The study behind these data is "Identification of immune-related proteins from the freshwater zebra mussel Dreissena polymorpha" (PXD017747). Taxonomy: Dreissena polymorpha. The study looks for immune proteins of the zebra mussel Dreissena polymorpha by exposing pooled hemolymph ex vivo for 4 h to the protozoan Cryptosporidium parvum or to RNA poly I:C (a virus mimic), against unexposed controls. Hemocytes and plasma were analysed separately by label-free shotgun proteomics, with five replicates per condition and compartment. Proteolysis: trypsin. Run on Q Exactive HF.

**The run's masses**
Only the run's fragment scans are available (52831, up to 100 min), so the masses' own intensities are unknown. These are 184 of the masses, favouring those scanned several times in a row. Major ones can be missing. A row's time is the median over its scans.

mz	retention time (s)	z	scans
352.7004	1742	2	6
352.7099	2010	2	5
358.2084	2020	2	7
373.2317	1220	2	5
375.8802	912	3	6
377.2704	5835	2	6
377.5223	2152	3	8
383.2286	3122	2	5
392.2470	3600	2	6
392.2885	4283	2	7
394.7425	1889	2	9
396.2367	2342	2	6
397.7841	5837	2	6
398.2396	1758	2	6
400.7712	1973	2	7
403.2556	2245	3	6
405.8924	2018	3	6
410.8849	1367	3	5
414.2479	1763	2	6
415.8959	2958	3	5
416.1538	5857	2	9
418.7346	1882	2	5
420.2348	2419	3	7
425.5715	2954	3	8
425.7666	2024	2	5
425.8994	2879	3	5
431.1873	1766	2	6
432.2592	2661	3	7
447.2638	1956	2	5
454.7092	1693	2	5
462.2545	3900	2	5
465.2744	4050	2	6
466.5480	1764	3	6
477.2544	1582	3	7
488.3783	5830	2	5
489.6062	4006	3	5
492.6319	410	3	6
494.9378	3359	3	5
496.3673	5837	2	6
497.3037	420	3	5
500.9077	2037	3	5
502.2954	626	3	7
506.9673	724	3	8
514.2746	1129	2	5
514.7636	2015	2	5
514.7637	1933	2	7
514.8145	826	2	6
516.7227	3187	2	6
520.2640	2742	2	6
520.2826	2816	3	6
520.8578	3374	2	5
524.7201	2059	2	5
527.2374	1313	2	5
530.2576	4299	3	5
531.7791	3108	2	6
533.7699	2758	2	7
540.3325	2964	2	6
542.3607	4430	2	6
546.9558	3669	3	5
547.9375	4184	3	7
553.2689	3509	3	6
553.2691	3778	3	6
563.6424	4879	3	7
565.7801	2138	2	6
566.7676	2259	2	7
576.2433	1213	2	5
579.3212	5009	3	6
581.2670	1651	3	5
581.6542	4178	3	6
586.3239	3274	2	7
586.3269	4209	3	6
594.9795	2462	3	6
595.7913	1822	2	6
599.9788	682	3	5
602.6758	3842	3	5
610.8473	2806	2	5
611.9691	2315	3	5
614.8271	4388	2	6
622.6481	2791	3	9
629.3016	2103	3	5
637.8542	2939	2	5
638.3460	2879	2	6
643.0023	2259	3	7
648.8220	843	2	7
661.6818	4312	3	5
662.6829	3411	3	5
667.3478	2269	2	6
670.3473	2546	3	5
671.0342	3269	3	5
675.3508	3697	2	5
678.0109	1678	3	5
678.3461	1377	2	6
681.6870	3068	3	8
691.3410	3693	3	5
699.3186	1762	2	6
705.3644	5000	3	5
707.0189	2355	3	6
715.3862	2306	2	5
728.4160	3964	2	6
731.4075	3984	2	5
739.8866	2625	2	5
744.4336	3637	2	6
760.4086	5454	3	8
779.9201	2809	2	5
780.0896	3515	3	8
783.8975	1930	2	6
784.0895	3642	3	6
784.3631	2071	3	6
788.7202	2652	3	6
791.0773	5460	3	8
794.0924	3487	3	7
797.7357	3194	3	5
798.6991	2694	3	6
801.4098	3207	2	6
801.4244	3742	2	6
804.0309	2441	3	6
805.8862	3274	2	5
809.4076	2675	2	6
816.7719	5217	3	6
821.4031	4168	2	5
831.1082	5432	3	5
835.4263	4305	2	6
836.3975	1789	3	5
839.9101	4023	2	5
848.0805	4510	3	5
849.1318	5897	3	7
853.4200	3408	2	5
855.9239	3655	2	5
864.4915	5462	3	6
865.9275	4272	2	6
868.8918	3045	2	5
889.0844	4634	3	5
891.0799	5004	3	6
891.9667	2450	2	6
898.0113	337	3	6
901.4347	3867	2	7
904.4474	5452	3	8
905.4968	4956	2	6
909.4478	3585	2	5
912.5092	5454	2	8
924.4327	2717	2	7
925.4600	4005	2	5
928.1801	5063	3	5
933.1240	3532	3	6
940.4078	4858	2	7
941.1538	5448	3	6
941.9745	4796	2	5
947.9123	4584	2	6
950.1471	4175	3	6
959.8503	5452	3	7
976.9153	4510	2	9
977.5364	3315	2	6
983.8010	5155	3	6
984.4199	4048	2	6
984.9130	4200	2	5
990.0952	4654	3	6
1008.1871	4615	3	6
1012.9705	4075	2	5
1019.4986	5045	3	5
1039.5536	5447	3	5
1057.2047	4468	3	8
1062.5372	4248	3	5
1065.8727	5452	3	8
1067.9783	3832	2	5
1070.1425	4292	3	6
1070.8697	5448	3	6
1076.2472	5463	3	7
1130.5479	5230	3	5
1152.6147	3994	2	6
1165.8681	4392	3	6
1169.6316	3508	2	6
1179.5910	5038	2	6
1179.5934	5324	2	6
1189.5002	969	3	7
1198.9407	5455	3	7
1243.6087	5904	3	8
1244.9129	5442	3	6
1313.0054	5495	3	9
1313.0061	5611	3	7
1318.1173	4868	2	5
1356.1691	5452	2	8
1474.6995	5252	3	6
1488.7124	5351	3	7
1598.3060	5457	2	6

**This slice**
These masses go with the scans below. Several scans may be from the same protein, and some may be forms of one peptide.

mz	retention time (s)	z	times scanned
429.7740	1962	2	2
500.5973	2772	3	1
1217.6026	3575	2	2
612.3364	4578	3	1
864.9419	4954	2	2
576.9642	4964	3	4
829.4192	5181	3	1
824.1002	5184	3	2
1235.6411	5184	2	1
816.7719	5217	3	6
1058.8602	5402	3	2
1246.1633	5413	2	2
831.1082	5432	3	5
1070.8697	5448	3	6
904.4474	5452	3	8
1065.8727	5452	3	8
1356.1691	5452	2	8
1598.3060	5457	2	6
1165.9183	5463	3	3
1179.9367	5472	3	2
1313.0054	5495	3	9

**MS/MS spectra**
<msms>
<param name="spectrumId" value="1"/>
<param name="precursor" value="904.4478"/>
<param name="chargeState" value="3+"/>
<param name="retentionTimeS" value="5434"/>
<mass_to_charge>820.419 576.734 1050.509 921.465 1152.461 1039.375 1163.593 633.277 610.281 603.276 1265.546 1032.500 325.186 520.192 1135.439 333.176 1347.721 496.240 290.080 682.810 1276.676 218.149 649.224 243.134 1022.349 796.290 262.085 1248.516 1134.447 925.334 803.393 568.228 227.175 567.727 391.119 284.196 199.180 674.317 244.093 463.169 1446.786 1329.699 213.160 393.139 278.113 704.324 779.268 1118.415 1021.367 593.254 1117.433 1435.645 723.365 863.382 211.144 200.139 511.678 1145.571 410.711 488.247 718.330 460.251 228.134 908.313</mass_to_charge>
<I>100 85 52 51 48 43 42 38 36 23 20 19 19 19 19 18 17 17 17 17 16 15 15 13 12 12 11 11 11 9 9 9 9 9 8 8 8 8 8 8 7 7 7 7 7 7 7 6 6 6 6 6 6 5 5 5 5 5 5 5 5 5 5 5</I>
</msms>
Fragment ions:
* 218.149 = y_2+ +AK
* 333.176 = y_3+ +D
* 496.240 = y_4+ +Y
* 610.281 = y_5+ +N
* 723.365 = y_6+ +I
* 820.419 = y_7+ +P
* 410.711 = y_7++
* 921.465 = y_8+ +T
* 1050.509 = y_9+ +E
* 1163.593 = y_10+ +L
* 1276.676 = y_11+ +L
* 1347.721 = y_12+ +A
* 1446.786 = y_13+ +V
* 290.080 = b_2+ +C[+57.0215]E
* 649.224 = b_6+
* 796.290 = b_7+ +F
* 925.334 = b_8+ +E
* 1039.375 = b_9+ +N
* 1152.461 = b_10+ +L
* 1265.546 = b_11+ +L
* 1435.645 = b_13+ +VA
* 200.139 = y_2-H2O+
* 593.254 = y_5-NH3+
* 803.393 = y_7-NH3+
* 1032.500 = y_9-H2O+
* 1329.699 = y_12-H2O+
* 779.268 = b_7-NH3+
* 908.313 = b_8-NH3+
* 1021.367 = b_9-H2O+
* 1022.349 = b_9-NH3+
* 1134.447 = b_10-H2O+
* 1135.439 = b_10-NH3+
* 1248.516 = b_11-NH3+
* 262.085 = a_2+
* 199.180 = LL-CO internal
* 211.144 = PI internal
* 213.160 = LV internal
* 227.175 = LL internal
* 228.134 = NL internal
* 243.134 = LE internal
* 244.093 = EN internal
* 278.113 = NY internal
* 284.196 = LVA internal
* 325.186 = PIN internal
* 393.139 = NYD internal
* 488.247 = PINY internal
* 603.276 = PINYD internal
* 674.317 = PINYDA internal
Candidate sequences:
1) C[+57.0215]ETSGNFENLLVALLETPINYDAK - 99%
Source protein: Annexin (DPMN_098065, A0A9D4R6A9)

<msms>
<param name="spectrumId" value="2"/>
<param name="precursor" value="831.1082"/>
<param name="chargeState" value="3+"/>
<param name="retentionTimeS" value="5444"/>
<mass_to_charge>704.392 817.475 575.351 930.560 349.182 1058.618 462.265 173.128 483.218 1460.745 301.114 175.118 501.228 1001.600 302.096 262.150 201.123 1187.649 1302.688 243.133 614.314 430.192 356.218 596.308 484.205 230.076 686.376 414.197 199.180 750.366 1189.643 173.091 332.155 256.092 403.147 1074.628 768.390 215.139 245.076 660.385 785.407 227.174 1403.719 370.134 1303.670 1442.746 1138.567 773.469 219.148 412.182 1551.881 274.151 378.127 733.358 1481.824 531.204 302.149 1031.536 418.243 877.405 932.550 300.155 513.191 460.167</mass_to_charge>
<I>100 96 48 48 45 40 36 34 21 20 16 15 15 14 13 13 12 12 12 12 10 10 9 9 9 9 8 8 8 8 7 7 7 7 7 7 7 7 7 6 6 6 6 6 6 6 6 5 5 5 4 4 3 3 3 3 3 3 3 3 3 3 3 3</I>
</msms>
Fragment ions: -
Candidate sequences: unassigned

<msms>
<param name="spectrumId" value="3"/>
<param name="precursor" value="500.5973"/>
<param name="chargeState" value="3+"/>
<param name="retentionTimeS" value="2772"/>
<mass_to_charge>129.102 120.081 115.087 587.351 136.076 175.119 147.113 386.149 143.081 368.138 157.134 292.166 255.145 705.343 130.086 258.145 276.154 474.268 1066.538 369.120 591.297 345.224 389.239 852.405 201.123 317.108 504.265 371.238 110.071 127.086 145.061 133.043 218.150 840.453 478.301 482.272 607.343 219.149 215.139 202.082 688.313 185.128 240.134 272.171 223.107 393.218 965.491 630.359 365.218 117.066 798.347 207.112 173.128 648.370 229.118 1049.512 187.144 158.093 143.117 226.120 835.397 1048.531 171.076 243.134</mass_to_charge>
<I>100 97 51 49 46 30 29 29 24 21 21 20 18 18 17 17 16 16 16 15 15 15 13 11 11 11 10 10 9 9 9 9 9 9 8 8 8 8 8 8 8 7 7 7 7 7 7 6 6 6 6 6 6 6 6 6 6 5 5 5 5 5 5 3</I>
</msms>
Fragment ions:
* 147.113 = y_1+ +K
* 276.154 = y_2+ +E
* 389.239 = y_3+ +I
* 504.265 = y_4+ +D
* 591.297 = y_5+ +S
* 705.343 = y_6+ +N
* 852.405 = y_7+ +F
* 965.491 = y_8+ +L
* 1066.538 = y_9+ +T
* 143.081 = b_2+ +AA
* 648.370 = b_6+
* 129.102 = y_1-H2O+
* 130.086 = y_1-NH3+
* 258.145 = y_2-H2O+
* 688.313 = y_6-NH3+
* 1048.531 = y_9-H2O+
* 1049.512 = y_9-NH3+
* 630.359 = b_6-H2O+
* 115.087 = a_2+
* 187.144 = TL-CO internal
* 201.123 = DI-CO internal
* 202.082 = NS internal
* 215.139 = TL internal
* 229.118 = DI internal
* 243.134 = IE internal
* 292.166 = YK internal
* 317.108 = NSD internal
* 120.081 = F immonium
* 136.076 = Y immonium
Candidate sequences:
1) AAYKTLFNSDIEK - 99%
Source protein: Annexin (DPMN_098065, A0A9D4R6A9)

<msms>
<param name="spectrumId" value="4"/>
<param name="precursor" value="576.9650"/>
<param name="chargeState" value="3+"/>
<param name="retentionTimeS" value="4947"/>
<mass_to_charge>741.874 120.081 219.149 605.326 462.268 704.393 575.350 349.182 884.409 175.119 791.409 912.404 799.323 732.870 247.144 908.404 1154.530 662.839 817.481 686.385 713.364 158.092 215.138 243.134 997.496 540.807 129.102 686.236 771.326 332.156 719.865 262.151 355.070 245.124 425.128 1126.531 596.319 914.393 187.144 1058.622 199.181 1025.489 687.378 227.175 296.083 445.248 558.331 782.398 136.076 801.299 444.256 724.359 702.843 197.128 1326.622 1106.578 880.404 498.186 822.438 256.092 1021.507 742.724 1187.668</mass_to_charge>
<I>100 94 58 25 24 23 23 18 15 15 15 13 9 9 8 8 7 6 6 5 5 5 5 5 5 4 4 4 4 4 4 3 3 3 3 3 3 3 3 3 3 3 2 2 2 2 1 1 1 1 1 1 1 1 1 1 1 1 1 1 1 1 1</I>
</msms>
Fragment ions:
* 175.119 = y_1+ +R
* 262.151 = y_2+ +S
* 349.182 = y_3+ +S
* 462.268 = y_4+ +L
* 575.350 = y_5+ +I
* 704.393 = y_6+ +E
* 817.481 = y_7+ +I
* 1058.622 = y_10+ +GAL
* 1187.668 = y_11+ +E
* 662.839 = y_12++ +D[+21.9819]
* 713.364 = y_13++ +T
* 741.874 = y_14++ +G
* 791.409 = y_15++ +V
* 247.144 = b_2+ +FV
* 799.323 = b_8+
* 912.404 = b_9+ +L
* 1025.489 = b_10+ +I
* 1154.530 = b_11+ +E
* 158.092 = y_1-NH3+
* 245.124 = y_2-NH3+
* 332.156 = y_3-NH3+
* 444.256 = y_4-H2O+
* 558.331 = y_5-NH3+
* 686.385 = y_6-H2O+
* 732.870 = y_14-H2O++
* 782.398 = y_15-H2O++
* 219.149 = a_2+
* 771.326 = a_8+
* 884.409 = a_9+
* 997.496 = a_10+
* 1126.531 = a_11+
* 199.181 = LI-CO internal
* 215.138 = IE-CO internal
* 227.175 = LI internal
* 243.134 = IE internal
* 296.083 = GTD[+21.9819] internal
* 425.128 = GTD[+21.9819]E internal
* 120.081 = F immonium
Candidate sequences:
1) FVGTDEGALIEILSSR with a sodium ion in place of a proton (+21.982 Da) (unlocalised) - 90%
Source protein: Annexin (DPMN_098065, A0A9D4R6A9)

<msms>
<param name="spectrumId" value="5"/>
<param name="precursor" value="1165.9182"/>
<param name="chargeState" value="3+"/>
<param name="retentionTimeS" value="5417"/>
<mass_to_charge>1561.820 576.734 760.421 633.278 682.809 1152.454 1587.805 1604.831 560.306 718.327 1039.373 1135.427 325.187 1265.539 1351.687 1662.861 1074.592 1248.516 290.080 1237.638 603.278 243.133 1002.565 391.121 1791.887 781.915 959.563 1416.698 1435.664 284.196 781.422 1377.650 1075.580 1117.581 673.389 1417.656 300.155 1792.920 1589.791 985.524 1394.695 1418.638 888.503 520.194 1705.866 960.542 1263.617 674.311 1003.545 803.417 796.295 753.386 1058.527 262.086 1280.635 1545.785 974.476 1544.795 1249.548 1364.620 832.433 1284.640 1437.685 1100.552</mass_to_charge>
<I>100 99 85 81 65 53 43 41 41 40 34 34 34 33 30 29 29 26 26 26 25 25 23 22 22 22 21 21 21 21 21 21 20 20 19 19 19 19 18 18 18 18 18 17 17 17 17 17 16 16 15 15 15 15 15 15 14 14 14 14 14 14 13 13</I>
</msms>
Fragment ions: -
Candidate sequences: no peptide assigned

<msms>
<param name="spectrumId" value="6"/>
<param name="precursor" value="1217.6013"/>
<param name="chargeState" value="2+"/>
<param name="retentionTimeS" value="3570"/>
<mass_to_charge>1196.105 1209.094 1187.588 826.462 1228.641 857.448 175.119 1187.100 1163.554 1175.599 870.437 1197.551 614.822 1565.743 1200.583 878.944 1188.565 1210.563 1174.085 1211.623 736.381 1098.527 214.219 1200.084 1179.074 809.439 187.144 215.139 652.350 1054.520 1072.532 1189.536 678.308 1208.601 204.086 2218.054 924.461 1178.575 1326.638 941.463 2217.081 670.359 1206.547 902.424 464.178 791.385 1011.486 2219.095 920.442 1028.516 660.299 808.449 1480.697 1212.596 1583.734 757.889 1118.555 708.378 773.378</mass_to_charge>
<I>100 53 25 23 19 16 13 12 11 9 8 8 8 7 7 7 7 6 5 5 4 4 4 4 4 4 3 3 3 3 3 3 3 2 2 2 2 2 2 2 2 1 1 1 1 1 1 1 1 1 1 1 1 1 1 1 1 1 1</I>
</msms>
Fragment ions:
* 175.119 = y_1+ +R
* 826.462 = y_7+
* 1028.516 = y_9+ +SD
* 1228.641 = y_11+ +IS
* 614.822 = y_11++
* 757.889 = y_13++ +K[+43.0058]D
* 878.944 = y_15++ +IE
* 215.139 = b_2+ +TL
* 678.308 = b_6+
* 791.385 = b_7+ +I
* 920.442 = b_8+ +E
* 1206.547 = b_10+ +K[+43.0058]D
* 708.378 = y_6-NH3+
* 808.449 = y_7-H2O+
* 809.439 = y_7-NH3+
* 924.461 = y_8-NH3+
* 1011.486 = y_9-NH3+
* 1098.527 = y_10-NH3+
* 1211.623 = y_11-NH3+
* 1326.638 = y_12-NH3+
* 870.437 = y_15-NH3++
* 660.299 = b_6-H2O+
* 773.378 = b_7-H2O+
* 902.424 = b_8-H2O+
* 1188.565 = b_10-H2O+
* 1189.536 = b_10-NH3+
* 187.144 = a_2+
* 1208.601 = precursor-H2O++
* 1209.094 = precursor-NH3++
* 464.178 = FNSD internal
Candidate sequences:
1) TLFNSDIEK[+43.0058]DISSDTSGHLRR - 40%
Source protein: Annexin (DPMN_098065, A0A9D4R6A9), if the peptide is right

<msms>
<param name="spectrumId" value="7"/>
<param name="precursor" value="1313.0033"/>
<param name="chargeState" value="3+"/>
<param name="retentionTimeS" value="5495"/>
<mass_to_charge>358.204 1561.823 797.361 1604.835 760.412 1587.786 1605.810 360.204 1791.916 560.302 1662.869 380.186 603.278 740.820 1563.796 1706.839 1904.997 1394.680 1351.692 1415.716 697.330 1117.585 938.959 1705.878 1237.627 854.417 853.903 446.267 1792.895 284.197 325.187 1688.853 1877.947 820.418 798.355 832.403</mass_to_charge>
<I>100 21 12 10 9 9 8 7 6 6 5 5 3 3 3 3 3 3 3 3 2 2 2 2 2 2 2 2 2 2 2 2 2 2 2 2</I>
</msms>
Fragment ions: -
Candidate sequences: not identified

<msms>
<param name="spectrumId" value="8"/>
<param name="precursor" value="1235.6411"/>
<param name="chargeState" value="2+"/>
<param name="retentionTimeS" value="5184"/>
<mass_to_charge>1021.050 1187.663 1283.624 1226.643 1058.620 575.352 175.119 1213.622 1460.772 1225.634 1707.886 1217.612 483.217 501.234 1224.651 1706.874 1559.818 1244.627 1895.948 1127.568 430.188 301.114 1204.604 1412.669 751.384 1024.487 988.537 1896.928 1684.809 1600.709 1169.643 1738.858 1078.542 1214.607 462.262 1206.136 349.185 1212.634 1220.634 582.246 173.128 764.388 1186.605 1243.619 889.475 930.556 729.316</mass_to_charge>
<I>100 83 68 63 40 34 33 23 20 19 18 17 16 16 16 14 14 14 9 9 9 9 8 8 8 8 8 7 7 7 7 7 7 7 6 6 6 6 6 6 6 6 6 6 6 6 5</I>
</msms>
Fragment ions: -
Candidate sequences: no reliable match

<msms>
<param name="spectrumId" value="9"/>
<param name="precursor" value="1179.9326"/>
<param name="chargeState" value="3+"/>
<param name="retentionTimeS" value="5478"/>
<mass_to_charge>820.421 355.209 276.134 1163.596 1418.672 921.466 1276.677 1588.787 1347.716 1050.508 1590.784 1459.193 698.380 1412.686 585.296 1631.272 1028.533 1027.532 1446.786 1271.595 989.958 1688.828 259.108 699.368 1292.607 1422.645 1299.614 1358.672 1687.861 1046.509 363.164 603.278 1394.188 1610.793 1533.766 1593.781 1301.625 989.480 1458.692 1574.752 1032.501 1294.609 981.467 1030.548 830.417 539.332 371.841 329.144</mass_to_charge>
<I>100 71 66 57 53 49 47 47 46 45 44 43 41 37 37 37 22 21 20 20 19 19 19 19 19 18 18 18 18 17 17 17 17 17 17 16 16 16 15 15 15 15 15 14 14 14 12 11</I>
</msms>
Fragment ions:
* 820.421 = y_7+
* 921.466 = y_8+ +T
* 1050.508 = y_9+ +E
* 1163.596 = y_10+ +L
* 1276.677 = y_11+ +L
* 1347.716 = y_12+ +A
* 1446.786 = y_13+ +V
* 585.296 = b_5+
* 698.380 = b_6+ +L
* 989.958 = b_17++
* 1046.509 = b_18++ +L
* 1032.501 = y_9-H2O+
* 603.278 = PINYD internal
Candidate sequences:
1) DLRAELKC[+57.0215]ETSGNFEN[+0.9840]LLVALLETPINYDAK - 25%
2) DLRAELKC[+57.0215]ETSGN[+0.9840]FENLLVALLETPINYDAK - 15%
Source protein: Annexin (DPMN_098065, A0A9D4R6A9), if the peptide is right

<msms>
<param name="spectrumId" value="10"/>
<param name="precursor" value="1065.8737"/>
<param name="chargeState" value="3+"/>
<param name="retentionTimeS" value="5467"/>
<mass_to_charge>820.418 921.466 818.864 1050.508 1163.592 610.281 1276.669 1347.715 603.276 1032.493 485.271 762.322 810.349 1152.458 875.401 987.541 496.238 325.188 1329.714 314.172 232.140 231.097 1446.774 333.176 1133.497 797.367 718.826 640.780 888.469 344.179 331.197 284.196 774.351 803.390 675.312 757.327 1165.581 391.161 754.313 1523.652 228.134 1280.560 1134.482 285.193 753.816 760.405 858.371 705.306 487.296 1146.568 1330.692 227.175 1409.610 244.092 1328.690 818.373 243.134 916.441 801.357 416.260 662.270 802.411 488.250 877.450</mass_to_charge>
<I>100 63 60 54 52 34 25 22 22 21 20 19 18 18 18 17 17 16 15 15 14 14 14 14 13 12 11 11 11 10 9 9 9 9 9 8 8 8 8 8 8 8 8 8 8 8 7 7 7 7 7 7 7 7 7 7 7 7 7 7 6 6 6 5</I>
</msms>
Relative to scan 1, this peptide measures about 484.28 Da heavier. Shared peaks include scan 1's y_5+, y_7+, y_8+, y_9+, y_10+, y_11+, y_12+ and y_13+. Shifted by that mass: that scan's b_2+ to 774.351 (b_6+ here), b_6+ to 1133.497 (b_10+ here), b_7+ to 1280.560 (b_11+ here), b_8+ to 1409.610 (b_12+ here), b_9+ to 1523.652 (b_13+ here).
Fragment ions:
* 333.176 = y_3+ +DAK
* 496.238 = y_4+ +Y
* 610.281 = y_5+ +N
* 820.418 = y_7+ +PI
* 921.466 = y_8+ +T
* 1050.508 = y_9+ +E
* 1163.592 = y_10+ +L
* 1276.669 = y_11+ +L
* 1347.715 = y_12+ +A
* 1446.774 = y_13+ +V
* 314.172 = b_3+ +AEL
* 485.271 = b_4+ +K[+43.0058]
* 774.351 = b_6+ +C[+57.0215]E
* 875.401 = b_7+ +T
* 1133.497 = b_10+ +SGN
* 1280.560 = b_11+ +F
* 640.780 = b_11++
* 1409.610 = b_12+ +E
* 705.306 = b_12++
* 1523.652 = b_13+ +N
* 762.322 = b_13++
* 818.864 = b_14++ +L
* 802.411 = y_7-H2O+
* 803.390 = y_7-NH3+
* 1032.493 = y_9-H2O+
* 1146.568 = y_10-NH3+
* 1329.714 = y_12-H2O+
* 1330.692 = y_12-NH3+
* 757.327 = b_6-NH3+
* 858.371 = b_7-NH3+
* 753.816 = b_13-NH3++
* 810.349 = b_14-NH3++
* 916.441 = b_16-NH3++
* 227.175 = LL internal
* 228.134 = NL internal
* 231.097 = ET internal
* 243.134 = EL internal
* 244.092 = EN internal
* 284.196 = LVA internal
* 285.193 = LK[+43.0058] internal
* 325.188 = PIN internal
* 344.179 = LET internal
* 391.161 = NFE internal
* 488.250 = PINY internal
* 603.276 = PINYD internal
* 754.313 = b_13-NH3++ iso1
Candidate sequences:
1) AELK[+43.0058]C[+57.0215]ETSGNFENLLVALLETPINYDAK - 70%
2) [+43.0058]-AELKC[+57.0215]ETSGNFENLLVALLETPINYDAK - 15%
Source protein: Annexin (DPMN_098065, A0A9D4R6A9)

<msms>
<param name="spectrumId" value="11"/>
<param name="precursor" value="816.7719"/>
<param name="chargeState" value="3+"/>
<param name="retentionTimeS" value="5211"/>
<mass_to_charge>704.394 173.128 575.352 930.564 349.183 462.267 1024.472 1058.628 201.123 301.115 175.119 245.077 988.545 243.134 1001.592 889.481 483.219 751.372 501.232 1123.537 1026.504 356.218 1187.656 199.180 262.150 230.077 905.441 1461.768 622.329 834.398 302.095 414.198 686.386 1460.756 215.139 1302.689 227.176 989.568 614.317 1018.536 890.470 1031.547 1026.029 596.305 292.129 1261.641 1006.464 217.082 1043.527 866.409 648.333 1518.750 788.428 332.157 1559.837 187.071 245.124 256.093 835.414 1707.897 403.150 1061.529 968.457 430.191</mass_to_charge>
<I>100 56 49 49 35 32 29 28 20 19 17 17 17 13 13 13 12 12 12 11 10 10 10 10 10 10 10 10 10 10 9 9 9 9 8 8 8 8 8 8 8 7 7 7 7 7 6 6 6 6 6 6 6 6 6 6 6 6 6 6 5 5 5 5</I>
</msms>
Against scan 4, this peptide measures about 719.42 Da heavier. The peaks in common include that scan's y_1+, y_2+, y_3+, y_4+, y_5+, y_6+, y_10+ and y_11+. Shifted by that mass: that scan's b_8+ to 1518.750 (b_15+ here).
Fragment ions:
* 175.119 = y_1+ +R
* 262.150 = y_2+ +S
* 349.183 = y_3+ +S
* 462.267 = y_4+ +L
* 575.352 = y_5+ +I
* 704.394 = y_6+ +E
* 930.564 = y_8+ +LI
* 1001.592 = y_9+ +A
* 1058.628 = y_10+ +G
* 1187.656 = y_11+ +E
* 1302.689 = y_12+ +D
* 1460.756 = y_14+ +GT
* 1559.837 = y_15+ +V
* 201.123 = b_2+ +SI
* 430.191 = b_4+ +ND
* 501.232 = b_5+ +A
* 614.317 = b_6+ +I
* 889.481 = b_8+ +KF
* 988.545 = b_9+ +V
* 1261.641 = b_12+ +GTD
* 1518.750 = b_15+ +EGA
* 245.124 = y_2-NH3+
* 332.157 = y_3-NH3+
* 686.386 = y_6-H2O+
* 483.219 = b_5-H2O+
* 596.305 = b_6-H2O+
* 622.329 = b_12-H2O++
* 751.372 = b_15-NH3++
* 173.128 = a_2+
* 187.071 = DA internal
* 199.180 = LI-CO internal
* 215.139 = IE-CO internal
* 217.082 = TD internal
* 227.176 = LI internal
* 230.077 = ND internal
* 243.134 = IE internal
* 245.077 = DE internal
* 301.115 = NDA internal
* 356.218 = LIE internal
* 414.198 = INDA internal
* 1461.768 = y_14+ iso1
Candidate sequences:
1) SINDAIKFVGTDEGALIEILSSR - 99%
Source protein: Annexin (DPMN_098065, A0A9D4R6A9)

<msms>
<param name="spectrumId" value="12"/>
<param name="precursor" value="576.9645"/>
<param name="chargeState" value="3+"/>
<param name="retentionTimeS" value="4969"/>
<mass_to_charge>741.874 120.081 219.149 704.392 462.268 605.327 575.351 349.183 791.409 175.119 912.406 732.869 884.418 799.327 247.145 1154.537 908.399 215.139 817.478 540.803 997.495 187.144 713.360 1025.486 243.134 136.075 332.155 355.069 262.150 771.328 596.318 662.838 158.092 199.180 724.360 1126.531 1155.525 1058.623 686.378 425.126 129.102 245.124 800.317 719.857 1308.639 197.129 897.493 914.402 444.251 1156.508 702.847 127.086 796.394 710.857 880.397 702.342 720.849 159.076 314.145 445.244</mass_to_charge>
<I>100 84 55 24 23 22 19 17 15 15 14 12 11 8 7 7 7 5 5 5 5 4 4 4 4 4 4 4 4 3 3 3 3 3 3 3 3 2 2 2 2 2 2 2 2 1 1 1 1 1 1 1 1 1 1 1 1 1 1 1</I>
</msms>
Same precursor as scan 4 and at about the same time. A modification may sit on another residue here, which would move the fragments between the two sites. Recurring here: scan 4's y_5+, y_6+, y_7+, y_10+, y_12++, y_13++, y_14++ and y_15++.
Fragment ions:
* 175.119 = y_1+ +R
* 262.150 = y_2+ +S
* 349.183 = y_3+ +S
* 462.268 = y_4+ +L
* 575.351 = y_5+ +I
* 704.392 = y_6+ +E
* 817.478 = y_7+ +I
* 1058.623 = y_10+ +GAL
* 605.327 = y_11++ +E[+21.9819]
* 662.838 = y_12++ +D
* 713.360 = y_13++ +T
* 741.874 = y_14++ +G
* 791.409 = y_15++ +V
* 247.145 = b_2+ +FV
* 799.327 = b_8+
* 912.406 = b_9+ +L
* 1025.486 = b_10+ +I
* 1154.537 = b_11+ +E
* 158.092 = y_1-NH3+
* 245.124 = y_2-NH3+
* 332.155 = y_3-NH3+
* 444.251 = y_4-H2O+
* 445.244 = y_4-NH3+
* 686.378 = y_6-H2O+
* 596.318 = y_11-H2O++
* 732.869 = y_14-H2O++
* 219.149 = a_2+
* 771.328 = a_8+
* 884.418 = a_9+
* 997.495 = a_10+
* 1126.531 = a_11+
* 159.076 = GT internal
* 215.139 = IE-CO internal
* 243.134 = IE internal
* 425.126 = GTDE[+21.9819] internal
* 120.081 = F immonium
Candidate sequences:
1) FVGTDEGALIEILSSR with a sodium ion in place of a proton (+21.982 Da) (unlocalised) - 90%
Source protein: Annexin (DPMN_098065, A0A9D4R6A9)

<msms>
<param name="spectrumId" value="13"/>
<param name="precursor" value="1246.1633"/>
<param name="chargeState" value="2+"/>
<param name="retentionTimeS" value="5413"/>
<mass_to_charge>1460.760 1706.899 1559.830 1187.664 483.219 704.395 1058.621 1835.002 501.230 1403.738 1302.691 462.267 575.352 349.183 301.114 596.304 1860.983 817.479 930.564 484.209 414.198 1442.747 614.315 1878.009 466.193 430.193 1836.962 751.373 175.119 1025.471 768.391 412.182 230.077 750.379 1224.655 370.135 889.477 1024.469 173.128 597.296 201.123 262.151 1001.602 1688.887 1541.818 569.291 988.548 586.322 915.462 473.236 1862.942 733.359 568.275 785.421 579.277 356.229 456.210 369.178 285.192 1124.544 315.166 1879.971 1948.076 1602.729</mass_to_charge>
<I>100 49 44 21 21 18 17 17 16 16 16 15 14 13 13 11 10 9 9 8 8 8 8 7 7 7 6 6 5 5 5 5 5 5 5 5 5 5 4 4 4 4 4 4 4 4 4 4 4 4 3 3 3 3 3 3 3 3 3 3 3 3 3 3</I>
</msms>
Relative to scan 11, the neutral mass is about 43.02 Da heavier. Recurring here: scan 11's y_6+, y_8+, y_9+, y_10+, y_11+, y_12+, y_14+ and y_15+.
Fragment ions:
* 175.119 = y_1+ +R
* 262.151 = y_2+ +S
* 349.183 = y_3+ +S
* 462.267 = y_4+ +L
* 575.352 = y_5+ +I
* 704.395 = y_6+ +E
* 817.479 = y_7+ +I
* 930.564 = y_8+ +L
* 1001.602 = y_9+ +A
* 1058.621 = y_10+ +G
* 1187.664 = y_11+ +E
* 1302.691 = y_12+ +D
* 1403.738 = y_13+ +T
* 1460.760 = y_14+ +G
* 1559.830 = y_15+ +V
* 1706.899 = y_16+ +F
* 1878.009 = y_17+ +K[+43.0058]
* 201.123 = b_2+ +SI
* 315.166 = b_3+ +N
* 430.193 = b_4+ +D
* 501.230 = b_5+ +A
* 614.315 = b_6+ +I
* 785.421 = b_7+ +K[+43.0058]
* 1442.747 = y_14-H2O+
* 1541.818 = y_15-H2O+
* 1688.887 = y_16-H2O+
* 1860.983 = y_17-NH3+
* 412.182 = b_4-H2O+
* 483.219 = b_5-H2O+
* 484.209 = b_5-NH3+
* 596.304 = b_6-H2O+
* 768.391 = b_7-NH3+
* 915.462 = b_8-NH3+
* 173.128 = a_2+
* 473.236 = a_5+
* 586.322 = a_6+
* 230.077 = ND internal
* 285.192 = IK[+43.0058] internal
* 301.114 = NDA internal
* 356.229 = AIK[+43.0058] internal
* 414.198 = INDA internal
Candidate sequences:
1) SINDAIK[+43.0058]FVGTDEGALIEILSSR - 90%
Source protein: Annexin (DPMN_098065, A0A9D4R6A9)

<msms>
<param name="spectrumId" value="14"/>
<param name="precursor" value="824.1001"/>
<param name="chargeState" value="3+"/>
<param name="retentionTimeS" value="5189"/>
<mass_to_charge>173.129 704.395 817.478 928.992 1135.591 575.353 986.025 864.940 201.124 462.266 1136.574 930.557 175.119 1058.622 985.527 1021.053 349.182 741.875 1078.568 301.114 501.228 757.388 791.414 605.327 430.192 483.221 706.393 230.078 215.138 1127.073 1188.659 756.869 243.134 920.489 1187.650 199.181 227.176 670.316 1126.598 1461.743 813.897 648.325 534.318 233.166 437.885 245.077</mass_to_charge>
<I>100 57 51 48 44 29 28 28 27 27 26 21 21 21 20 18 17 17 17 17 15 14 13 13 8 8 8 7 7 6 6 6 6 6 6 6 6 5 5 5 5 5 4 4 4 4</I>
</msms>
Relative to scan 11, the neutral mass is about 21.98 Da heavier. Shared peaks include that scan's b_5+, y_1+, y_3+, y_4+, y_5+, y_6+, y_8+ and y_10+.
Fragment ions:
* 175.119 = y_1+ +R
* 349.182 = y_3+ +SS
* 462.266 = y_4+ +L
* 575.353 = y_5+ +I
* 704.395 = y_6+ +E
* 817.478 = y_7+ +I
* 930.557 = y_8+ +L
* 1058.622 = y_10+ +GA
* 605.327 = y_11++ +E[+21.9819]
* 741.875 = y_14++ +GTD
* 791.414 = y_15++ +V
* 864.940 = y_16++ +F
* 928.992 = y_17++ +K
* 985.527 = y_18++ +I
* 1021.053 = y_19++ +A
* 1078.568 = y_20++ +D
* 1135.591 = y_21++ +N
* 757.388 = y_21+++
* 201.124 = b_2+ +SI
* 430.192 = b_4+ +ND
* 501.228 = b_5+ +A
* 920.489 = y_17-NH3++
* 1126.598 = y_21-H2O++
* 1127.073 = y_21-NH3++
* 483.221 = b_5-H2O+
* 173.129 = a_2+
* 199.181 = LI-CO internal
* 215.138 = IE-CO internal
* 227.176 = LI internal
* 230.078 = ND internal
* 243.134 = IE internal
* 301.114 = NDA internal
* 986.025 = y_18++ iso1
Candidate sequences:
1) SINDAIKFVGTDEGALIEILSSR, carrying a sodium ion in place of a proton (+21.982 Da) at an undetermined site - 90%
Source protein: Annexin (DPMN_098065, A0A9D4R6A9)

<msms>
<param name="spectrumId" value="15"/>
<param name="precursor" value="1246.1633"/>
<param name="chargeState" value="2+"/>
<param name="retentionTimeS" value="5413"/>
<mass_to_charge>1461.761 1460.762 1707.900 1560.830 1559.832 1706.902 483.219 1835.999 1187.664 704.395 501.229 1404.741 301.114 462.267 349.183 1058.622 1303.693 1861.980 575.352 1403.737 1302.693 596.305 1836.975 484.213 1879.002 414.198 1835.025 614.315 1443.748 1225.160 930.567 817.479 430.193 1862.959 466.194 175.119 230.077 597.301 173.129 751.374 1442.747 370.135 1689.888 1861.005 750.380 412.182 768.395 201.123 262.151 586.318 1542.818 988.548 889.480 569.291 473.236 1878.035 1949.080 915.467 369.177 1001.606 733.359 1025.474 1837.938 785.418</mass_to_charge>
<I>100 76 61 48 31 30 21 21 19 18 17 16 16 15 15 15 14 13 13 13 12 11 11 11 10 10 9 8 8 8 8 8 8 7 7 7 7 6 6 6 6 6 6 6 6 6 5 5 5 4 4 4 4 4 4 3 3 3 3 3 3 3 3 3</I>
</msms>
Fragment ions: -
Candidate sequences: no confident match

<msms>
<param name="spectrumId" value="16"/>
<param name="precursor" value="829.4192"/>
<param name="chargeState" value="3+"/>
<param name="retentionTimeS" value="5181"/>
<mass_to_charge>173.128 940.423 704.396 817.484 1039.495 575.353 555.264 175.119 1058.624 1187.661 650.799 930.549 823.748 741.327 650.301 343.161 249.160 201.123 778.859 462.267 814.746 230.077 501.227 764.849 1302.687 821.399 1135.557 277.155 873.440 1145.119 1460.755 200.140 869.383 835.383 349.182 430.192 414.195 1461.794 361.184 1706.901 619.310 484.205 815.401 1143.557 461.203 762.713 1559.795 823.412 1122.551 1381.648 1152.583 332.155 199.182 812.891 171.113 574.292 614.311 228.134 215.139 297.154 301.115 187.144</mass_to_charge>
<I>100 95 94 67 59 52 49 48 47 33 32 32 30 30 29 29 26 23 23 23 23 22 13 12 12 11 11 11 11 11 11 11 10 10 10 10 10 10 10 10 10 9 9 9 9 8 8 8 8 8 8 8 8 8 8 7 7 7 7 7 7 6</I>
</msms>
Fragment ions: -
Candidate sequences: no peptide assigned

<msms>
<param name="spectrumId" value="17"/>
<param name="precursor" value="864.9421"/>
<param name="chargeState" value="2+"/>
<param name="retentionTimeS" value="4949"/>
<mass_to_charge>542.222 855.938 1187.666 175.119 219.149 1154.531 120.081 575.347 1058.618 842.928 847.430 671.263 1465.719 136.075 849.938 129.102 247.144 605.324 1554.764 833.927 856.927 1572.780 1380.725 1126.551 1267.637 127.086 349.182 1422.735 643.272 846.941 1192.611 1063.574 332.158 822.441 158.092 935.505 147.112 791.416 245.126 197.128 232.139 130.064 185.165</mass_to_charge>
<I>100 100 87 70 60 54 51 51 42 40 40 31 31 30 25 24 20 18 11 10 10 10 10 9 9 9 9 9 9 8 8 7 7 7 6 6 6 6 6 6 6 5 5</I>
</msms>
The same neutral mass as scan 12, in a different charge state and at about the same time. A modification may sit on another residue here, which would move the fragments between the two sites. Recurring here: scan 12's b_2+, b_11+, y_1+, y_3+, y_5+, y_10+ and y_15++.
Fragment ions:
* 175.119 = y_1+ +R
* 349.182 = y_3+ +SS
* 575.347 = y_5+ +IL
* 1058.618 = y_10+
* 1187.666 = y_11+ +E
* 791.416 = y_15++
* 247.144 = b_2+ +FV
* 542.222 = b_5+ +GTD[+21.9819]
* 671.263 = b_6+ +E
* 1154.531 = b_11+
* 1554.764 = b_15+
* 158.092 = y_1-NH3+
* 245.126 = y_2-NH3+
* 332.158 = y_3-NH3+
* 1465.719 = y_14-NH3+
* 219.149 = a_2+
* 643.272 = a_6+
* 855.938 = precursor-H2O++
* 120.081 = F immonium
Candidate sequences:
1) FVGTDEGALIEILSSR and a sodium ion in place of a proton (+21.982 Da), position not fixed by the fragments - 90%
Source protein: Annexin (DPMN_098065, A0A9D4R6A9)

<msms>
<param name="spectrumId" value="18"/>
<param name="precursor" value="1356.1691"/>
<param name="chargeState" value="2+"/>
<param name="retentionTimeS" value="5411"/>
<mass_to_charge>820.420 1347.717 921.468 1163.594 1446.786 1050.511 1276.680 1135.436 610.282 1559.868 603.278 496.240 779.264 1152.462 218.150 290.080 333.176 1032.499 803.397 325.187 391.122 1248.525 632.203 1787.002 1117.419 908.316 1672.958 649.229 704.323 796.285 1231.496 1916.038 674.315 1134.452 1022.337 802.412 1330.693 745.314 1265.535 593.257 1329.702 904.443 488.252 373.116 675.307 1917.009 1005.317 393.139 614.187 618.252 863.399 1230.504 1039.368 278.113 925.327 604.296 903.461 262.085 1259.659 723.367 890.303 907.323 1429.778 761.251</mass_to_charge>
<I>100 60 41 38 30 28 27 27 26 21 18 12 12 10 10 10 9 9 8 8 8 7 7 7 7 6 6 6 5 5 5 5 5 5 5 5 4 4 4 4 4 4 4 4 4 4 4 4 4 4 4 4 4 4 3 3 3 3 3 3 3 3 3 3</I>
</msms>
Same neutral mass as scan 1, in a different charge state and at about the same time. The peaks in common include scan 1's y_6+, y_7+, y_8+, y_9+, y_10+, y_11+, y_12+ and y_13+.
Fragment ions:
* 218.150 = y_2+ +AK
* 333.176 = y_3+ +D
* 496.240 = y_4+ +Y
* 610.282 = y_5+ +N
* 723.367 = y_6+ +I
* 820.420 = y_7+ +P
* 921.468 = y_8+ +T
* 1050.511 = y_9+ +E
* 1163.594 = y_10+ +L
* 1276.680 = y_11+ +L
* 1347.717 = y_12+ +A
* 1446.786 = y_13+ +V
* 1559.868 = y_14+ +L
* 1672.958 = y_15+ +L
* 1787.002 = y_16+ +N
* 1916.038 = y_17+ +E
* 290.080 = b_2+ +C[+57.0215]E
* 649.229 = b_6+
* 796.285 = b_7+ +F
* 925.327 = b_8+ +E
* 1152.462 = b_10+ +NL
* 1265.535 = b_11+ +L
* 593.257 = y_5-NH3+
* 802.412 = y_7-H2O+
* 803.397 = y_7-NH3+
* 903.461 = y_8-H2O+
* 904.443 = y_8-NH3+
* 1032.499 = y_9-H2O+
* 1259.659 = y_11-NH3+
* 1329.702 = y_12-H2O+
* 1330.693 = y_12-NH3+
* 373.116 = b_3-H2O+
* 632.203 = b_6-NH3+
* 779.264 = b_7-NH3+
* 907.323 = b_8-H2O+
* 908.316 = b_8-NH3+
* 1134.452 = b_10-H2O+
* 1135.436 = b_10-NH3+
* 1248.525 = b_11-NH3+
* 262.085 = a_2+
* 278.113 = NY internal
* 325.187 = PIN internal
* 393.139 = NYD internal
* 488.252 = PINY internal
* 603.278 = PINYD internal
* 674.315 = PINYDA internal
Candidate sequences:
1) C[+57.0215]ETSGNFENLLVALLETPINYDAK - 99%
Source protein: Annexin (DPMN_098065, A0A9D4R6A9)

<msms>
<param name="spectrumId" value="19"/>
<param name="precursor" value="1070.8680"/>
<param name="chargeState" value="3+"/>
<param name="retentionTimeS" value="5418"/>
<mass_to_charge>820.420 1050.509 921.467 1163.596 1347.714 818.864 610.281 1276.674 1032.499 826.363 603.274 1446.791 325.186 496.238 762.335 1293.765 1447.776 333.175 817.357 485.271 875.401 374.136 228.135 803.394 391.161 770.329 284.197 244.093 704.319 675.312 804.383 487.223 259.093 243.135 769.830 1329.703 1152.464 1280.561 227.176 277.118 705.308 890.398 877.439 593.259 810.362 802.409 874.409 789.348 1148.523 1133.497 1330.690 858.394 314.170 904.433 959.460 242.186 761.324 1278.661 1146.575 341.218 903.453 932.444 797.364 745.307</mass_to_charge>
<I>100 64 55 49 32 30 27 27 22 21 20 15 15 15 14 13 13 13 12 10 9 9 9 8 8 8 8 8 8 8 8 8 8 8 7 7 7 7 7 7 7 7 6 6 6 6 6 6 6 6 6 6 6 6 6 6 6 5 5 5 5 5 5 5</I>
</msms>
Against scan 18, the neutral mass is about 499.26 Da heavier. The peaks in common include scan 18's y_5+, y_7+, y_8+, y_9+, y_10+, y_11+, y_12+ and y_13+. Moved by the same mass: scan 18's b_2+ to 789.348 (b_6+ here).
Fragment ions:
* 333.175 = y_3+ +DAK
* 496.238 = y_4+ +Y
* 610.281 = y_5+ +N
* 820.420 = y_7+ +PI
* 921.467 = y_8+ +T
* 1050.509 = y_9+ +E
* 1163.596 = y_10+ +L
* 1276.674 = y_11+ +L
* 1347.714 = y_12+ +A
* 1446.791 = y_13+ +V
* 314.170 = b_3+ +AEL
* 789.348 = b_6+ +K[+58.0055]C[+57.0215]E
* 890.398 = b_7+ +T
* 769.830 = b_13++
* 826.363 = b_14++ +L
* 932.444 = b_16++ +LV
* 593.259 = y_5-NH3+
* 802.409 = y_7-H2O+
* 803.394 = y_7-NH3+
* 903.453 = y_8-H2O+
* 904.433 = y_8-NH3+
* 1032.499 = y_9-H2O+
* 1146.575 = y_10-NH3+
* 1329.703 = y_12-H2O+
* 1330.690 = y_12-NH3+
* 761.324 = b_13-NH3++
* 817.357 = b_14-H2O++
* 874.409 = b_15-NH3++
* 959.460 = b_17-NH3++
* 227.176 = LL internal
* 228.135 = NL internal
* 243.135 = EL internal
* 244.093 = EN internal
* 277.118 = FE internal
* 284.197 = LVA internal
* 325.186 = PIN internal
* 341.218 = NLL internal
* 391.161 = NFE internal
* 603.274 = PINYD internal
* 770.329 = b_13++ iso1
Candidate sequences:
1) AELK[+58.0055]C[+57.0215]ETSGNFENLLVALLETPINYDAK - 70%
Source protein: Annexin (DPMN_098065, A0A9D4R6A9), if the peptide is right

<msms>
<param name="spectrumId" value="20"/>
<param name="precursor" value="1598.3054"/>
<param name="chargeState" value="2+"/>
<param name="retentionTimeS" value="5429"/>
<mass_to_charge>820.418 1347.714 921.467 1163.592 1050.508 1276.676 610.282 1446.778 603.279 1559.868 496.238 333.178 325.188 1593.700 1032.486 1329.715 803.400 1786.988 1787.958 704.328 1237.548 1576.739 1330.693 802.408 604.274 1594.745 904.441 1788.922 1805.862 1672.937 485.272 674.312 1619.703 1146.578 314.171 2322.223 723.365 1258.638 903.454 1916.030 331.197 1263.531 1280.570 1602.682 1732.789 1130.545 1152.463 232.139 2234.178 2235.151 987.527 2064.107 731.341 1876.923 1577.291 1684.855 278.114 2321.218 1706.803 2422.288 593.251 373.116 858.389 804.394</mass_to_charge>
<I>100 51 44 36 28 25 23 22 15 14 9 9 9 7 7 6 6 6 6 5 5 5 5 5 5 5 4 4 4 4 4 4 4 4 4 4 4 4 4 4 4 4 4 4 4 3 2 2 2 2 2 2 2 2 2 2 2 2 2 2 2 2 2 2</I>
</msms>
Relative to scan 18, this peptide measures about 484.27 Da heavier. Shared peaks include scan 18's y_10+, y_11+, y_12+, y_13+, y_14+, y_15+, y_16+ and y_17+.
Fragment ions:
* 333.178 = y_3+ +DAK
* 496.238 = y_4+ +Y
* 610.282 = y_5+ +N
* 723.365 = y_6+ +I
* 820.418 = y_7+ +P
* 921.467 = y_8+ +T
* 1050.508 = y_9+ +E
* 1163.592 = y_10+ +L
* 1276.676 = y_11+ +L
* 1347.714 = y_12+ +A
* 1446.778 = y_13+ +V
* 1559.868 = y_14+ +L
* 1672.937 = y_15+ +L
* 1786.988 = y_16+ +N
* 1916.030 = y_17+ +E
* 2234.178 = y_20+ +GNF
* 2321.218 = y_21+ +S
* 314.171 = b_3+ +AEL
* 485.272 = b_4+ +K[+43.0058]
* 593.251 = y_5-NH3+
* 802.408 = y_7-H2O+
* 803.400 = y_7-NH3+
* 903.454 = y_8-H2O+
* 904.441 = y_8-NH3+
* 1032.486 = y_9-H2O+
* 1146.578 = y_10-NH3+
* 1329.715 = y_12-H2O+
* 1330.693 = y_12-NH3+
* 1263.531 = b_11-NH3+
* 1619.703 = b_14-NH3+
* 1732.789 = b_15-NH3+
* 278.114 = NY internal
* 325.188 = PIN internal
* 603.279 = PINYD internal
* 674.312 = PINYDA internal
* 2322.223 = y_21+ iso1
Candidate sequences:
1) AELK[+43.0058]C[+57.0215]ETSGNFENLLVALLETPINYDAK - 90%
Source protein: Annexin (DPMN_098065, A0A9D4R6A9)

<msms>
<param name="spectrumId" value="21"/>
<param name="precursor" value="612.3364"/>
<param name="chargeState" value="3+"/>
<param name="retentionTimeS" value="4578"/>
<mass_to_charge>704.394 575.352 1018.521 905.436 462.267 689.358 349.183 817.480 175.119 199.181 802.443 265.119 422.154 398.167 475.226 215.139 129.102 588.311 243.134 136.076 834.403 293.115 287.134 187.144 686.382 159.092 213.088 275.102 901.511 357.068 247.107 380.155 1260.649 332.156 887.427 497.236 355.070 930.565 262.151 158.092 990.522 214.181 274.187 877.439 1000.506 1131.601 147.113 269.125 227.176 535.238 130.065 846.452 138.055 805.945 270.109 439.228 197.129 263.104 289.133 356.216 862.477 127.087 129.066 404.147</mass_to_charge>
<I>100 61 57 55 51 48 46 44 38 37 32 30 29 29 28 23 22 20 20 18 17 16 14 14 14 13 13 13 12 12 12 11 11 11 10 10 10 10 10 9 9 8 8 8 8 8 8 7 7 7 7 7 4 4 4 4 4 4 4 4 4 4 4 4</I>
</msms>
Relative to scan 11, this peptide measures about 613.31 Da lighter. The peaks in common include that scan's y_1+, y_2+, y_3+, y_4+, y_5+, y_6+ and y_8+. Moved by the same mass: scan 11's b_15+ to 905.436 (b_9+ here).
Fragment ions:
* 175.119 = y_1+ +R
* 262.151 = y_2+ +S
* 349.183 = y_3+ +S
* 462.267 = y_4+ +L
* 575.352 = y_5+ +I
* 704.394 = y_6+ +E
* 817.480 = y_7+ +I
* 930.565 = y_8+ +L
* 834.403 = b_8+
* 905.436 = b_9+ +A
* 1018.521 = b_10+ +L
* 1131.601 = b_11+ +I
* 1260.649 = b_12+ +E
* 158.092 = y_1-NH3+
* 332.156 = y_3-NH3+
* 686.382 = y_6-H2O+
* 887.427 = b_9-H2O+
* 1000.506 = b_10-H2O+
* 877.439 = a_9+
* 990.522 = a_10+
* 129.066 = GA internal
* 199.181 = LI-CO internal
* 215.139 = IE-CO internal
* 227.176 = LI internal
* 243.134 = IE internal
* 356.216 = LIE internal
Candidate sequences:
1) KFVGTDEGALIEILSSR - 99%
Source protein: Annexin (DPMN_098065, A0A9D4R6A9)

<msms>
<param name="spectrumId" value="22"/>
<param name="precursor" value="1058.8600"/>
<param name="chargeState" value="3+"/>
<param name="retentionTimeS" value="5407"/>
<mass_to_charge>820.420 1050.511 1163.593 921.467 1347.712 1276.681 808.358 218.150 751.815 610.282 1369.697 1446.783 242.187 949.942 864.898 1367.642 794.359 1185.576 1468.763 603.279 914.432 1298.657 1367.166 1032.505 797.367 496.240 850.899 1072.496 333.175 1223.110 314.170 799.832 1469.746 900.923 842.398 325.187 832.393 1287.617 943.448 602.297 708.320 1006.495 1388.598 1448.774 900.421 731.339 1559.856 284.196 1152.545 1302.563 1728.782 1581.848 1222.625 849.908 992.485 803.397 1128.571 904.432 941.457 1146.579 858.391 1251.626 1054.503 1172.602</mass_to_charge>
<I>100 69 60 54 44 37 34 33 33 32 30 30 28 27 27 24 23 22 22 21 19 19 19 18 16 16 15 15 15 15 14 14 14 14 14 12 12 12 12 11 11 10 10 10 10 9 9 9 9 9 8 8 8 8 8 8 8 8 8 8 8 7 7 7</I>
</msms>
Relative to scan 20, the neutral mass is about 21.04 Da lighter. Shared peaks include that scan's y_7+, y_8+, y_9+, y_10+, y_11+, y_12+, y_13+ and y_14+.
Fragment ions:
* 218.150 = y_2+ +AK
* 333.175 = y_3+ +D
* 496.240 = y_4+ +Y
* 610.282 = y_5+ +N
* 820.420 = y_7+ +PI
* 921.467 = y_8+ +T
* 1050.511 = y_9+ +E
* 1163.593 = y_10+ +L
* 1276.681 = y_11+ +L
* 1347.712 = y_12+ +A
* 1446.783 = y_13+ +V
* 1559.856 = y_14+ +L
* 1128.571 = y_20++
* 1222.625 = y_22++ +TS
* 1367.166 = y_24++ +C[+57.0215]E
* 314.170 = b_3+ +AEL
* 602.297 = b_5+ +KC[+57.0215]
* 731.339 = b_6+ +E
* 832.393 = b_7+ +T
* 751.815 = b_13++
* 808.358 = b_14++ +L
* 1728.782 = b_15+ +L
* 864.898 = b_15++
* 914.432 = b_16++ +V
* 949.942 = b_17++ +A
* 1006.495 = b_18++ +L
* 803.397 = y_7-NH3+
* 904.432 = y_8-NH3+
* 1032.505 = y_9-H2O+
* 1146.579 = y_10-NH3+
* 799.832 = b_14-NH3++
* 242.187 = LK internal
* 284.196 = LVA internal
* 325.187 = PIN internal
* 603.279 = PINYD internal
Candidate sequences:
1) AELKC[+57.0215]ETSGNFENLLVALLETPINYDAK plus a sodium ion in place of a proton (+21.982 Da), site not determined - 90%
Source protein: Annexin (DPMN_098065, A0A9D4R6A9)

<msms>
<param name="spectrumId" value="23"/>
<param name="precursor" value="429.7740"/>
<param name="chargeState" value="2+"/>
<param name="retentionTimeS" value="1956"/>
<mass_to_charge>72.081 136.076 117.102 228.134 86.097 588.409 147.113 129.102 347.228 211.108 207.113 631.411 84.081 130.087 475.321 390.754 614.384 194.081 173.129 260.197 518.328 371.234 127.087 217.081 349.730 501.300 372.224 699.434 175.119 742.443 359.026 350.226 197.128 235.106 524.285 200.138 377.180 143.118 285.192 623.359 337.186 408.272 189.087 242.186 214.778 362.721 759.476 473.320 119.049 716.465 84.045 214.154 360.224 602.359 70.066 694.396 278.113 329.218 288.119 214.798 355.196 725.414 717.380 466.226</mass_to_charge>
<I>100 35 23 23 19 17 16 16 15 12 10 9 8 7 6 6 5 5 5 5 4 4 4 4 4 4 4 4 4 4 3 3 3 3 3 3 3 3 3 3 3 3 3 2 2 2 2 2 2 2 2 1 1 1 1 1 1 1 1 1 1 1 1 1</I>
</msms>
Fragment ions:
* 147.113 = y_1+ +K
* 260.197 = y_2+ +I
* 347.228 = y_3+ +S
* 518.328 = y_4+ +K[+43.0058]
* 631.411 = y_5+ +I
* 759.476 = y_6+ +Q
* 228.134 = b_2+ +VQ
* 129.102 = y_1-H2O+
* 130.087 = y_1-NH3+
* 242.186 = y_2-H2O+
* 329.218 = y_3-H2O+
* 501.300 = y_4-NH3+
* 614.384 = y_5-NH3+
* 742.443 = y_6-NH3+
* 371.234 = y_6-H2O++
* 211.108 = b_2-NH3+
* 200.138 = a_2+
* 285.192 = IK[+43.0058] internal
* 372.224 = IK[+43.0058]S internal
* 72.081 = V immonium
* 84.045 = Q-NH3 immonium
* 84.081 = K-NH3 immonium
* 86.097 = L/I immonium
Candidate sequences:
1) VQIK[+43.0058]SIK - 90%
Source protein: Annexin (DPMN_098065, A0A9D4R6A9)

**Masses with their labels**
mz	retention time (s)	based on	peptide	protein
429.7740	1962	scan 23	VQIK[+43.0058]SIK	Annexin (A0A9D4R6A9)
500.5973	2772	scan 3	AAYKTLFNSDIEK	Annexin (A0A9D4R6A9)
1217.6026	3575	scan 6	TLFNSDIEK[+43.0058]DISSDTSGHLRR (only a guess)	Annexin (A0A9D4R6A9), if the peptide is right
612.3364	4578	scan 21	KFVGTDEGALIEILSSR	Annexin (A0A9D4R6A9)
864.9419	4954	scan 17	FVGTDEGALIEILSSR with a sodium ion in place of a proton (+21.982 Da) (unlocalised)	Annexin (A0A9D4R6A9)
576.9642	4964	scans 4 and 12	FVGTDEGALIEILSSR with a sodium ion in place of a proton (+21.982 Da) (unlocalised)	Annexin (A0A9D4R6A9)
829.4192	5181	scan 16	unknown	-
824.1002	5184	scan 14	SINDAIKFVGTDEGALIEILSSR and a sodium ion in place of a proton (+21.982 Da), position not fixed by the fragments	Annexin (A0A9D4R6A9)
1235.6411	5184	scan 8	unknown	-
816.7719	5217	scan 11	SINDAIKFVGTDEGALIEILSSR	Annexin (A0A9D4R6A9)
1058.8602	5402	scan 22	AELKC[+57.0215]ETSGNFENLLVALLETPINYDAK, carrying a sodium ion in place of a proton (+21.982 Da) at an undetermined site	Annexin (A0A9D4R6A9)
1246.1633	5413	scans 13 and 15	SINDAIK[+43.0058]FVGTDEGALIEILSSR	Annexin (A0A9D4R6A9)
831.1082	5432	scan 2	unknown	-
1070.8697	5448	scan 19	AELK[+58.0055]C[+57.0215]ETSGNFENLLVALLETPINYDAK (uncertain)	Annexin (A0A9D4R6A9), if the peptide is right
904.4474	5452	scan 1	C[+57.0215]ETSGNFENLLVALLETPINYDAK	Annexin (A0A9D4R6A9)
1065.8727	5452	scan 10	AELK[+43.0058]C[+57.0215]ETSGNFENLLVALLETPINYDAK (site uncertain)	Annexin (A0A9D4R6A9)
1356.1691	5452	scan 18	C[+57.0215]ETSGNFENLLVALLETPINYDAK	Annexin (A0A9D4R6A9)
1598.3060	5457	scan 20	AELK[+43.0058]C[+57.0215]ETSGNFENLLVALLETPINYDAK	Annexin (A0A9D4R6A9)
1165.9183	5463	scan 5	unknown	-
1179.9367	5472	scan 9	DLRAELKC[+57.0215]ETSGNFEN[+0.9840]LLVALLETPINYDAK (only a guess)	Annexin (A0A9D4R6A9), if the peptide is right
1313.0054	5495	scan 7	unknown	-

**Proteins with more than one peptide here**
- Scans 1, 3, 4, 10, 11, 12, 13, 14, 17, 18, 20, 21, 22 and 23: 7 peptides of Annexin (DPMN_098065, A0A9D4R6A9). These scans cover residues 76-126 and 129-148 of its 328 residues. Scans 6, 9 and 19 may belong here too.